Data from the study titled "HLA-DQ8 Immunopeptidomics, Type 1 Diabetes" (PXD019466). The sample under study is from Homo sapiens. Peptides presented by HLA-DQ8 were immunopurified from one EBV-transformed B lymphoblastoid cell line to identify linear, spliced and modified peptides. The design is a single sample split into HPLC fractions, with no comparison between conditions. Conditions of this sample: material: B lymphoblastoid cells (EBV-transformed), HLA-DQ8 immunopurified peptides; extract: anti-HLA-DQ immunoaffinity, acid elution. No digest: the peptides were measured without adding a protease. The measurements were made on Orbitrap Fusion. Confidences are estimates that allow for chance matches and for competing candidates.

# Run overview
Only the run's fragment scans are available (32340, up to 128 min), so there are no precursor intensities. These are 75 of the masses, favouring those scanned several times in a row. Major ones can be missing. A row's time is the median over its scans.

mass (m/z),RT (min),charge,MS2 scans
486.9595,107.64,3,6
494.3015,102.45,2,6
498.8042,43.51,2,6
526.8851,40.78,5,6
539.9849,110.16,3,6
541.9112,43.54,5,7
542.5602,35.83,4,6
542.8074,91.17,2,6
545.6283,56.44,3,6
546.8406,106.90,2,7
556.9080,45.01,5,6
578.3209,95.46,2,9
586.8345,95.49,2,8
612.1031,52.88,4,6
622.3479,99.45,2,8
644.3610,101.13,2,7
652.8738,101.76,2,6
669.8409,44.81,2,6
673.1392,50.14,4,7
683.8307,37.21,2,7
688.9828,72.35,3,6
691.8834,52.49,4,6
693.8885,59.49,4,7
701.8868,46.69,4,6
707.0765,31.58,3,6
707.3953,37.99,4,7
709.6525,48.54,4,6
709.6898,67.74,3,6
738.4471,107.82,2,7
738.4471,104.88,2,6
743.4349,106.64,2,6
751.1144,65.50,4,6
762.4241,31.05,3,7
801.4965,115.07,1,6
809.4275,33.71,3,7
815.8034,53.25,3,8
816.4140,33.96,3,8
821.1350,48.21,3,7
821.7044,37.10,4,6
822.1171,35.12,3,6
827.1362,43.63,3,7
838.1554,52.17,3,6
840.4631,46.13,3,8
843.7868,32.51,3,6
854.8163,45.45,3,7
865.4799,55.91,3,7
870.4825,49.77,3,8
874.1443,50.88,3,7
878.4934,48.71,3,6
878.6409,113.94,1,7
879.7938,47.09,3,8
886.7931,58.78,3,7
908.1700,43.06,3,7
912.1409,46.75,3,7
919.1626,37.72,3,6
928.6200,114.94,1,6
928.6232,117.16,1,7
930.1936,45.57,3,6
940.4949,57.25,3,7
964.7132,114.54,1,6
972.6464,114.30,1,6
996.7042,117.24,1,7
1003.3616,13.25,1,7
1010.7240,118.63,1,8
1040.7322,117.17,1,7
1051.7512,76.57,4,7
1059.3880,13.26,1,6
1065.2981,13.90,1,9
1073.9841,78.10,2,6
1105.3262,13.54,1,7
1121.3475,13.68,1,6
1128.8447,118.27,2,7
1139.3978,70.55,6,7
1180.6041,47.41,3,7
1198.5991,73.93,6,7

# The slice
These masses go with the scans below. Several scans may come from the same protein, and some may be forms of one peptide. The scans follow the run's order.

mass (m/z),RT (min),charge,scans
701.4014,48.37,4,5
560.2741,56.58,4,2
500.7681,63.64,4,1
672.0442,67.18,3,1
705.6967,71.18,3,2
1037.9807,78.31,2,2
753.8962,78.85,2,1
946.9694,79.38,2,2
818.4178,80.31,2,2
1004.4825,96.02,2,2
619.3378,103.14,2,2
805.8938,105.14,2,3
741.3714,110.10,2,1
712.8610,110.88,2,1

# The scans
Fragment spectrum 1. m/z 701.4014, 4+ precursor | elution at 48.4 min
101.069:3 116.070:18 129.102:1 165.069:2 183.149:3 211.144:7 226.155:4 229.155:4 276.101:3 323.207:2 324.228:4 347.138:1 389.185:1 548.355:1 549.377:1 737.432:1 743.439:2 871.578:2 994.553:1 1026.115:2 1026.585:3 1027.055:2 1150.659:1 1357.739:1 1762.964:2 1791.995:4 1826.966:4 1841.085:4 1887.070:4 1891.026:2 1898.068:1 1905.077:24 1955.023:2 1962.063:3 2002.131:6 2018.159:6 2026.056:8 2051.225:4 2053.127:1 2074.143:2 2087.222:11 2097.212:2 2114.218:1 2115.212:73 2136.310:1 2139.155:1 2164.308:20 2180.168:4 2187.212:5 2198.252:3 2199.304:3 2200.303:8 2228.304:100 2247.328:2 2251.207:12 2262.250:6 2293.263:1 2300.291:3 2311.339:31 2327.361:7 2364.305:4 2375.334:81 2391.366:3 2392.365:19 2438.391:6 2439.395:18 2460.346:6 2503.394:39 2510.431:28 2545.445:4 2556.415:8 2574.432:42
Peak assignments: -
Likeliest peptide: none found

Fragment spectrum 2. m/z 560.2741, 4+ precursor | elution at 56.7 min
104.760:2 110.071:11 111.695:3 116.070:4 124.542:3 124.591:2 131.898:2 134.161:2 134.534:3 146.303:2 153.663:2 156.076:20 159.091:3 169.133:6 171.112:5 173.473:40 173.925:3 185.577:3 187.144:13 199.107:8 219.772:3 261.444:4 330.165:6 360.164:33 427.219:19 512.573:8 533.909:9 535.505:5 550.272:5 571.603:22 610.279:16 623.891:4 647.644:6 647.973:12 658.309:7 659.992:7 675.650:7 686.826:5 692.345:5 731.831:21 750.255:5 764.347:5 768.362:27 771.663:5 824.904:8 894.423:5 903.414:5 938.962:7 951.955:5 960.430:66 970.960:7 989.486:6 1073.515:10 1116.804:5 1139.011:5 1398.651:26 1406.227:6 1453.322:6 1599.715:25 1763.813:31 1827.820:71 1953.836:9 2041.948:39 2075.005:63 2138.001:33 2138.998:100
Peak assignments:
  156.076 y(1)
  903.414 y(6)
  960.430 y(7)
  1073.515 y(8)
  658.309 y(10)^2+
  731.831 y(11)^2+
  1599.715 y(12)
  533.909 y(12)^3+
  571.603 y(13)^3+
  1827.820 y(14)
  970.960 y(15)^2+
  647.644 y(15)^3+
  2041.948 y(16)
  2138.998 y(17)
  535.505 y(17)^4+
  610.279 y(4)-NH3
  1398.651 y(11)-CH4SO
  1763.813 y(14)-CH4SO
  938.962 y(15)-CH4SO^2+
  2075.005 y(17)-CH4SO
  169.133 a(2)
  171.112 internal IG
  199.107 internal PT
  330.165 internal TID
  427.219 internal PTID
  110.071 H immonium
  159.091 W immonium
  647.973 y(15)^3+ isotope
Likeliest peptide: VPTIDIHM[Oxidation]NQIGFEREWH
Posterior probability: 0.99
Not ruled out: none found
Source protein: Procollagen-lysine,2-oxoglutarate 5-dioxygenase 1 (PLOD1, Q02809)

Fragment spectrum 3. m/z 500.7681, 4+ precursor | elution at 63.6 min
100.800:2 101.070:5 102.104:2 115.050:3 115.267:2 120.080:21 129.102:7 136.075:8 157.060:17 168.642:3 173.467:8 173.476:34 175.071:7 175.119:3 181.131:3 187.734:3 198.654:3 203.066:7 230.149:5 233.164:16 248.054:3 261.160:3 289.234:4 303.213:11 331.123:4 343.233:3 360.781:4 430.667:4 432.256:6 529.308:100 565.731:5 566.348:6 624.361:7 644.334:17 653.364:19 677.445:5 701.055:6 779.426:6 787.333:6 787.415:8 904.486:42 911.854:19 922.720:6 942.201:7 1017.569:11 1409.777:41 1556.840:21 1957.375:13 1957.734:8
Peak assignments:
  175.119 y(1)
  303.213 y(2)
  432.256 y(3)
  529.308 y(4)
  644.334 y(5)
  904.486 y(7)
  1017.569 y(8)
  1409.777 y(11)
  1556.840 y(12)
  203.066 b(2)
  331.123 b(3)
  175.071 a(2)
  230.149 internal TK
  233.164 internal LF-CO
  261.160 internal LF
  343.233 internal TKI
  101.070 Q immonium
  120.080 F immonium
  136.075 Y immonium
Likeliest peptide: SDQLFYTKIFLDPEKR
Posterior probability: 0.99
Not ruled out: none found
Source protein: Procollagen-lysine,2-oxoglutarate 5-dioxygenase 1 (PLOD1, Q02809)

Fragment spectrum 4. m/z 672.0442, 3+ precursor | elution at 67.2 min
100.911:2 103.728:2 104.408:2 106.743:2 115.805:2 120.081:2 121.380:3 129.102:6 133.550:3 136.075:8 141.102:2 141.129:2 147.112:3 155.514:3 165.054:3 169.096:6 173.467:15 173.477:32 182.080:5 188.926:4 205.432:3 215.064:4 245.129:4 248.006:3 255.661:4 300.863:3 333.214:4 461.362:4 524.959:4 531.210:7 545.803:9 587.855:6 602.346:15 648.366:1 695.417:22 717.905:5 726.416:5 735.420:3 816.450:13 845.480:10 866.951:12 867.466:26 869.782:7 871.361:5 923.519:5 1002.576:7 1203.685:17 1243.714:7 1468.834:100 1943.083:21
Peak assignments:
  147.112 y(1)
  333.214 y(3)
  1002.576 y(9)
  1243.714 y(12)
  1468.834 y(14)
  816.450 y(15)^2+
  923.519 y(17)^2+
  1943.083 y(18)
  648.366 y(18)^3+
  169.096 b(2)
  129.102 y(1)-H2O
  726.416 y(14)-NH3^2+
  141.102 a(2)
  136.075 Y immonium
Likeliest peptide: APITYPQGLALAKEIDSVK
Posterior probability: 0.90
Not ruled out: none found
Source protein: Ras-related C3 botulinum toxin substrate 2 (RAC2, P15153)

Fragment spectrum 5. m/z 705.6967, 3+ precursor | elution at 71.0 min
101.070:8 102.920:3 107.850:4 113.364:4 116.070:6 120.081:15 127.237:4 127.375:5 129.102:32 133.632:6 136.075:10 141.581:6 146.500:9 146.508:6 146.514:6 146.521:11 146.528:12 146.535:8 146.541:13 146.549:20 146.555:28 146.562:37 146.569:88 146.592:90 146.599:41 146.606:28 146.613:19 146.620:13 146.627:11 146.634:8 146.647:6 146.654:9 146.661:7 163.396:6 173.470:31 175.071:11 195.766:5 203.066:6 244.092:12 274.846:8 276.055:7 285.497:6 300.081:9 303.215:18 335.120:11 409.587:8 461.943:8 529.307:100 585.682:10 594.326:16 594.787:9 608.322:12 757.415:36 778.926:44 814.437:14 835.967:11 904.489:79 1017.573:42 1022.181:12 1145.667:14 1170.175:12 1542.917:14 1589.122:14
Compared with scan 3, this peptide measures about 115.02 Da heavier. Recurring here: that scan's y(2), y(4), y(7) and y(8).
Peak assignments:
  303.215 y(2)
  529.307 y(4)
  757.415 y(6)
  904.489 y(7)
  1017.573 y(8)
  1145.667 y(9)
  778.926 y(12)^2+
  203.066 b(2)
  300.081 b(3)-H2O
  175.071 a(2)
  101.070 Q immonium
  120.081 F immonium
  136.075 Y immonium
Likeliest peptide: DSDQLFYTKIFLDPEKR
Posterior probability: 0.99
Not ruled out: none found
Source protein: Procollagen-lysine,2-oxoglutarate 5-dioxygenase 1 (PLOD1, Q02809)

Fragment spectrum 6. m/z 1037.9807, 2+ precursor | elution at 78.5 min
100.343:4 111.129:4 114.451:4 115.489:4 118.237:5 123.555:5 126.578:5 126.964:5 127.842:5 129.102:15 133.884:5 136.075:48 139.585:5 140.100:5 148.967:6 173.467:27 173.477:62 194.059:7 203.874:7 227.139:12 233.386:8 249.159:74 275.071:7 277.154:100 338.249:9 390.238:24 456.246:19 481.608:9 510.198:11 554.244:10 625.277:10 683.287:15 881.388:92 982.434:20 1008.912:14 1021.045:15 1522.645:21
Peak assignments:
  554.244 y(4)
  683.287 y(5)
  881.388 y(7)
  982.434 y(8)
  1522.645 y(12)
  277.154 b(2)
  390.238 b(3)
  249.159 a(2)
  456.246 internal PTEK
  136.075 Y immonium
Likeliest peptide: YLLYYTEFTPTEKDEY
Posterior probability: 0.90
Not ruled out: none found
Source protein: Beta-2-microglobulin (B2M, P61769)

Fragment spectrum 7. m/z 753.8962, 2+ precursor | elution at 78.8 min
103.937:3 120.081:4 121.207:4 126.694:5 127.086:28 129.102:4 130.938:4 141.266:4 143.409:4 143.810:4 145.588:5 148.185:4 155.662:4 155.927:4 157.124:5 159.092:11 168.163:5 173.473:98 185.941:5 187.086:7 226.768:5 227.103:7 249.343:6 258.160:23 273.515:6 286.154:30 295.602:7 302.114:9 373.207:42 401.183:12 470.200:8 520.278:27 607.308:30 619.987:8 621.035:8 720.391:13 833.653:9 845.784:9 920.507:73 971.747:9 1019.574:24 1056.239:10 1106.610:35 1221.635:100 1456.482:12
Peak assignments:
  373.207 y(3)
  520.278 y(4)
  607.308 y(5)
  720.391 y(6)
  920.507 y(8)
  1019.574 y(9)
  1106.610 y(10)
  1221.635 y(11)
  286.154 b(2)
  401.183 b(3)
  129.102 y(1)-H2O
  470.200 b(4)-H2O
  258.160 a(2)
  227.103 internal PE
  302.114 internal WD
  120.081 F immonium
  159.092 W immonium
Likeliest peptide: VWDSVSIISFPEK
Posterior probability: 0.99
Not ruled out: none found
Source protein: Interferon gamma receptor 2 (IFNGR2, P38484)

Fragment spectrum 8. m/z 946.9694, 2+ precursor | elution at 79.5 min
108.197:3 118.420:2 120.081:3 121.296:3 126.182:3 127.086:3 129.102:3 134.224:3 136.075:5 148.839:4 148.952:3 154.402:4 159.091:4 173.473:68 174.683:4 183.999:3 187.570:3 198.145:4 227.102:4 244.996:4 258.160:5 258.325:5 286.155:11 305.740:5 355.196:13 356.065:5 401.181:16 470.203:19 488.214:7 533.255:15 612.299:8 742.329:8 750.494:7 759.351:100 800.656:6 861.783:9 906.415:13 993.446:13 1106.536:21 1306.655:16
Against scan 7, this peptide measures about 386.15 Da heavier. Recurring here: that scan's b(2) and b(3). Moved by the same mass: scan 7's y(3) to 759.351 (y(6) here), y(4) to 906.415 (y(7) here), y(5) to 993.446 (y(8) here), y(6) to 1106.536 (y(9) here), y(8) to 1306.655 (y(11) here).
Peak assignments:
  533.255 y(4)
  759.351 y(6)
  906.415 y(7)
  993.446 y(8)
  1106.536 y(9)
  1306.655 y(11)
  286.155 b(2)
  401.181 b(3)
  488.214 b(4)
  742.329 y(6)-NH3
  470.203 b(4)-H2O
  258.160 a(2)
  227.102 internal PE
  355.196 internal PEK
  612.299 internal PEKEQ
  120.081 F immonium
  159.091 W immonium
Likeliest peptide: VWDSVSIISFPEKEQE
Posterior probability: 0.99
Not ruled out: none found
Source protein: Interferon gamma receptor 2 (IFNGR2, P38484)

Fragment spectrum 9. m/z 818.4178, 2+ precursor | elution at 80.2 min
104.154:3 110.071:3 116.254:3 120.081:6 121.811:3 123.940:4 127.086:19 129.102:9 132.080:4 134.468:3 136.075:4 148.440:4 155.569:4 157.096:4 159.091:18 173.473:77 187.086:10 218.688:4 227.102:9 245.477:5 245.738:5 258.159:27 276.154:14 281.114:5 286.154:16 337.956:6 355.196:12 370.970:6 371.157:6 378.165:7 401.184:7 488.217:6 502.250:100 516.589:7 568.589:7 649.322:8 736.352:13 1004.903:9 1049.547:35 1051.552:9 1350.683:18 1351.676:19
Against scan 7, this peptide measures about 129.04 Da heavier. The peaks in common include scan 7's b(2) and b(3). Moved by the same mass: that scan's y(3) to 502.250 (y(4) here), y(4) to 649.322 (y(5) here), y(5) to 736.352 (y(6) here), y(8) to 1049.547 (y(9) here), y(11) to 1350.683 (y(12) here).
Peak assignments:
  276.154 y(2)
  502.250 y(4)
  649.322 y(5)
  736.352 y(6)
  1049.547 y(9)
  1350.683 y(12)
  286.154 b(2)
  401.184 b(3)
  488.217 b(4)
  258.159 a(2)
  227.102 internal PE
  355.196 internal PEK
  120.081 F immonium
  159.091 W immonium
  1351.676 y(12) isotope
Likeliest peptide: VWDSVSIISFPEKE
Posterior probability: 0.99
Not ruled out: none found
Source protein: Interferon gamma receptor 2 (IFNGR2, P38484)

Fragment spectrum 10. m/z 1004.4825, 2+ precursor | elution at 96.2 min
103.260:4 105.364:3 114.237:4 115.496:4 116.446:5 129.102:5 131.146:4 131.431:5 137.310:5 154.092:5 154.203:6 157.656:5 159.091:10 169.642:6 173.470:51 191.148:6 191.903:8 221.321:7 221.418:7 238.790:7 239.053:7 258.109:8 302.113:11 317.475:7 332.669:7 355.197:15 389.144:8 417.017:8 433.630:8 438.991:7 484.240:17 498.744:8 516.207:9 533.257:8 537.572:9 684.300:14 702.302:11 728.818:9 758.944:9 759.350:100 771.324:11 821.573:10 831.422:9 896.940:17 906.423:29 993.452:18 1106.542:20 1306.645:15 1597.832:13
Against scan 8, this peptide measures about 115.03 Da heavier. Recurring here: that scan's y(4), y(6), y(7), y(8), y(9) and y(11). Shifted by that mass: that scan's b(3) to 516.207 (b(4) here).
Peak assignments:
  533.257 y(4)
  759.350 y(6)
  906.423 y(7)
  993.452 y(8)
  1106.542 y(9)
  1306.645 y(11)
  516.207 b(4)
  702.302 b(6)
  258.109 y(2)-H2O
  684.300 b(6)-H2O
  771.324 b(7)-H2O
  302.113 internal WD
  355.197 internal PEK
  389.144 internal WDS
  484.240 internal PEKE
  159.091 W immonium
Likeliest peptide: DVWDSVSIISFPEKEQE
Posterior probability: 0.90
Not ruled out: none found
Source protein: Interferon gamma receptor 2 (IFNGR2, P38484)

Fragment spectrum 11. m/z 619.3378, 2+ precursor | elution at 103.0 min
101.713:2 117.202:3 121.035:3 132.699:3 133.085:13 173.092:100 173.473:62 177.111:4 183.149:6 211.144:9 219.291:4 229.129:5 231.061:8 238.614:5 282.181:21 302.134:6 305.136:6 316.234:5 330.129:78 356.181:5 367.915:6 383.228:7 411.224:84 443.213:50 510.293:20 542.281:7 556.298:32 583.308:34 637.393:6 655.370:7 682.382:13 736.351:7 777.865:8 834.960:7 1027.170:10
Peak assignments:
  173.092 y(2)
  302.134 y(3)
  583.308 y(6)
  682.382 y(7)
  231.061 b(2)
  330.129 b(3)
  443.213 b(4)
  556.298 b(5)
  655.370 b(6)
  183.149 internal PL-CO
  211.144 internal PL
  282.181 internal PLA
  411.224 internal PLAE
Likeliest peptide: DDVLLVPLAEPG
Posterior probability: 0.99
Not ruled out: none found
Source protein: Low-density lipoprotein receptor-related protein 10 (LRP10, Q7Z4F1)

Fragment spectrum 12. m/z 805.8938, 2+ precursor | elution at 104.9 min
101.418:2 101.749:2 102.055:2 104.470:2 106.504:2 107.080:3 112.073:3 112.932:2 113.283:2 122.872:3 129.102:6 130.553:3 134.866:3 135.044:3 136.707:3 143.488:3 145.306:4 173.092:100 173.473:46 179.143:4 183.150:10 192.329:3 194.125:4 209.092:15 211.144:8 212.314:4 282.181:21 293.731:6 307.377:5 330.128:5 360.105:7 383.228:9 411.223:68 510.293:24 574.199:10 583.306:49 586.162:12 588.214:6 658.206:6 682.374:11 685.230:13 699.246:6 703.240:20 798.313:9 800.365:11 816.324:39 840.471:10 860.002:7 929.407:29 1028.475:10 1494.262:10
Relative to scan 11, the neutral mass is about 373.11 Da heavier. Shared peaks include that scan's y(2), y(6) and y(7). Moved by the same mass: scan 11's b(3) to 703.240 (b(6) here), b(4) to 816.324 (b(7) here), b(5) to 929.407 (b(8) here), b(6) to 1028.475 (b(9) here).
Peak assignments:
  173.092 y(2)
  583.306 y(6)
  682.374 y(7)
  703.240 b(6)
  816.324 b(7)
  929.407 b(8)
  1028.475 b(9)
  586.162 b(5)-H2O
  685.230 b(6)-H2O
  798.313 b(7)-H2O
  102.055 a(1)
  183.150 internal PL-CO
  211.144 internal PL
  282.181 internal PLA
  330.128 internal DDV
  360.105 internal DED
  411.223 internal PLAE
Likeliest peptide: EDEDDVLLVPLAEPG
Posterior probability: 0.90
Not ruled out: none found
Source protein: Low-density lipoprotein receptor-related protein 10 (LRP10, Q7Z4F1)

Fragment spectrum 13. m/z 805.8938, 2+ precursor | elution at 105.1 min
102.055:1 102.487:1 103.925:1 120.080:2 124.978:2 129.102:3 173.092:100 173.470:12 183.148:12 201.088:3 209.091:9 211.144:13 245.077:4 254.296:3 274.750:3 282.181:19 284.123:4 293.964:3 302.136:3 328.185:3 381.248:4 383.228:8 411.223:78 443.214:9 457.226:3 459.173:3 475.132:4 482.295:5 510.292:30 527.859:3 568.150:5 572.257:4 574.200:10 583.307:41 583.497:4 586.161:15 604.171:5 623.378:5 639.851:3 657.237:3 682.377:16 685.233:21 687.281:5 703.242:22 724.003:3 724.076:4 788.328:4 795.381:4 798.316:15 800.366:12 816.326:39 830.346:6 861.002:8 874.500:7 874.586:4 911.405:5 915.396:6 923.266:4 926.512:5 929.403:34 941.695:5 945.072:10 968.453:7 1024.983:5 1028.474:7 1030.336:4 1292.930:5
Same precursor as scan 12 and at about the same time. Shared peaks include that scan's b(6), b(7), b(8), b(9), y(2), y(6) and y(7).
Peak assignments:
  173.092 y(2)
  302.136 y(3)
  583.307 y(6)
  682.377 y(7)
  245.077 b(2)
  604.171 b(5)
  703.242 b(6)
  816.326 b(7)
  929.403 b(8)
  1028.474 b(9)
  284.123 y(3)-H2O
  586.161 b(5)-H2O
  685.233 b(6)-H2O
  798.316 b(7)-H2O
  911.405 b(8)-H2O
  102.055 a(1)
  788.328 a(7)
  183.148 internal PL-CO
  201.088 internal AE
  211.144 internal PL
  282.181 internal PLA
  328.185 internal DVL
  381.248 internal VPLA
  411.223 internal PLAE
  443.214 internal DDVL
  459.173 internal EDDV
  475.132 internal DEDD
Likeliest peptide: EDEDDVLLVPLAEPG
Posterior probability: 0.99
Not ruled out: none found
Source protein: Low-density lipoprotein receptor-related protein 10 (LRP10, Q7Z4F1)

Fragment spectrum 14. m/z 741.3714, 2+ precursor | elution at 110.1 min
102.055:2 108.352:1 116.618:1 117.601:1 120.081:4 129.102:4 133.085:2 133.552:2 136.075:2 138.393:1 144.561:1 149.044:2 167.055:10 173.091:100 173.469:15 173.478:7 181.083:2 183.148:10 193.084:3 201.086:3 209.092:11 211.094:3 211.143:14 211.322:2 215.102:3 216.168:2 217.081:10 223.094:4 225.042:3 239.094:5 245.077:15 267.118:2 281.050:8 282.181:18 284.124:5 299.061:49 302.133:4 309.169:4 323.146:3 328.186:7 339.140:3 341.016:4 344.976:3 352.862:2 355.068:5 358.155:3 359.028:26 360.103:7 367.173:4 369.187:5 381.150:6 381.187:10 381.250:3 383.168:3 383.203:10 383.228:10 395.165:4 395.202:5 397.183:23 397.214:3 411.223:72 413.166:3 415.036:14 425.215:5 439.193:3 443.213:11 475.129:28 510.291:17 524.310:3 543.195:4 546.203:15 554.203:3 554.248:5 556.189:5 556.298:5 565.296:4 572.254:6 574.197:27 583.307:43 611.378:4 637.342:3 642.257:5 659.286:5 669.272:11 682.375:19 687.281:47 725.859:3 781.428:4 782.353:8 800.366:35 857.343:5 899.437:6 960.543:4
Against scan 12, the neutral mass is about 129.04 Da lighter. The peaks in common include scan 12's y(2), y(6) and y(7). Moved by the same mass: scan 12's b(6) to 574.197 (b(5) here), b(7) to 687.281 (b(6) here), b(8) to 800.366 (b(7) here), b(9) to 899.437 (b(8) here).
Peak assignments:
  173.091 y(2)
  302.133 y(3)
  583.307 y(6)
  682.375 y(7)
  245.077 b(2)
  360.103 b(3)
  475.129 b(4)
  574.197 b(5)
  687.281 b(6)
  800.366 b(7)
  899.437 b(8)
  284.124 y(3)-H2O
  565.296 y(6)-H2O
  556.189 b(5)-H2O
  669.272 b(6)-H2O
  782.353 b(7)-H2O
  217.081 a(2)
  546.203 a(5)
  659.286 a(6)
  183.148 internal PL-CO
  201.086 internal AE
  211.143 internal PL
  215.102 internal DV
  282.181 internal PLA
  328.186 internal DVL
  381.250 internal VPLA
  411.223 internal PLAE
  443.213 internal DDVL
  102.055 E immonium
Likeliest peptide: DEDDVLLVPLAEPG
Posterior probability: 0.99
Not ruled out: none found
Source protein: Low-density lipoprotein receptor-related protein 10 (LRP10, Q7Z4F1)

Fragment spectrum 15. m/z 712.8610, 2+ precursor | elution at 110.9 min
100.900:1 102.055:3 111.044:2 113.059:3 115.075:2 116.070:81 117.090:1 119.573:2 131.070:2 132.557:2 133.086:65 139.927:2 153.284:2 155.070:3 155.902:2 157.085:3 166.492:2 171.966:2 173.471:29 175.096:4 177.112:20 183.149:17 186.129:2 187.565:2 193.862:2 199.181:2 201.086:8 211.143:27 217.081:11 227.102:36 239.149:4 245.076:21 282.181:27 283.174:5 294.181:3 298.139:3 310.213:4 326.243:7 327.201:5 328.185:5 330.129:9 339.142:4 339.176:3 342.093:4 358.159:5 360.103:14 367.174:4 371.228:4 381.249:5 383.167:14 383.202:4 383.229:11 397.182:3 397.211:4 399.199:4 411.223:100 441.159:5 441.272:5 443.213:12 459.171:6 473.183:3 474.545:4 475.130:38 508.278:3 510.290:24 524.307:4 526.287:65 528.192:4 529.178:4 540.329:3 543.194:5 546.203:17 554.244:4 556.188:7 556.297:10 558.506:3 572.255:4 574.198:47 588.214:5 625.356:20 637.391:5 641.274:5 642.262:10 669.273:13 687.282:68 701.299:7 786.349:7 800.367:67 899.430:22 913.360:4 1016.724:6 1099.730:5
Relative to scan 14, this peptide measures about 57.02 Da lighter. The peaks in common include that scan's b(2), b(3), b(4), b(5), b(6), b(7) and b(8). Moved by the same mass: that scan's y(2) to 116.070 (y(1) here), y(6) to 526.287 (y(5) here), y(7) to 625.356 (y(6) here).
Peak assignments:
  116.070 y(1)
  526.287 y(5)
  625.356 y(6)
  245.076 b(2)
  360.103 b(3)
  475.130 b(4)
  574.198 b(5)
  687.282 b(6)
  800.367 b(7)
  899.430 b(8)
  227.102 y(2)-H2O
  298.139 y(3)-H2O
  411.223 y(4)-H2O
  508.278 y(5)-H2O
  342.093 b(3)-H2O
  556.188 b(5)-H2O
  669.273 b(6)-H2O
  217.081 a(2)
  546.203 a(5)
  183.149 internal PL-CO
  201.086 internal AE
  211.143 internal PL
  282.181 internal PLA
  310.213 internal LVP
  326.243 internal VLL
  328.185 internal DVL
  330.129 internal DDV
  381.249 internal VPLA
  441.272 internal DVLL
  443.213 internal DDVL
  459.171 internal EDDV
  102.055 E immonium
Likeliest peptide: DEDDVLLVPLAEP
Posterior probability: 0.99
Not ruled out: none found
Source protein: Low-density lipoprotein receptor-related protein 10 (LRP10, Q7Z4F1)

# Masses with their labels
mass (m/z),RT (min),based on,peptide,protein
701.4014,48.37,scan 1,unknown,-
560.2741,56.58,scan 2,VPTIDIHM[Oxidation]NQIGFEREWH,PLOD1
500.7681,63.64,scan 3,SDQLFYTKIFLDPEKR,PLOD1
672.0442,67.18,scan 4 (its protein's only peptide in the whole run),APITYPQGLALAKEIDSVK,RAC2 (rests on one peptide)
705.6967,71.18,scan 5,DSDQLFYTKIFLDPEKR,PLOD1
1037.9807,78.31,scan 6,YLLYYTEFTPTEKDEY,B2M
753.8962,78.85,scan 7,VWDSVSIISFPEK,IFNGR2
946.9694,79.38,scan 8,VWDSVSIISFPEKEQE,IFNGR2
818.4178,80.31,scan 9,VWDSVSIISFPEKE,IFNGR2
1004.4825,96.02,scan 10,DVWDSVSIISFPEKEQE,IFNGR2
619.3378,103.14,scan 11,DDVLLVPLAEPG,LRP10
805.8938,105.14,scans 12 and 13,EDEDDVLLVPLAEPG,LRP10
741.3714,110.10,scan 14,DEDDVLLVPLAEPG,LRP10
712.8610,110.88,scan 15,DEDDVLLVPLAEP,LRP10

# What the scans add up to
- Scans 2, 3 and 5: 3 peptides of Procollagen-lysine,2-oxoglutarate 5-dioxygenase 1 (PLOD1, Q02809). These scans cover residues 177-193 and 596-613 of its 727 residues.
- Scans 7, 8, 9 and 10: 4 peptides of Interferon gamma receptor 2 (IFNGR2, P38484). These scans cover residues 315-331 of its 337 residues.
- Scans 11, 12, 13, 14 and 15: 4 peptides of Low-density lipoprotein receptor-related protein 10 (LRP10, Q7Z4F1). These scans cover residues 686-700 of its 713 residues.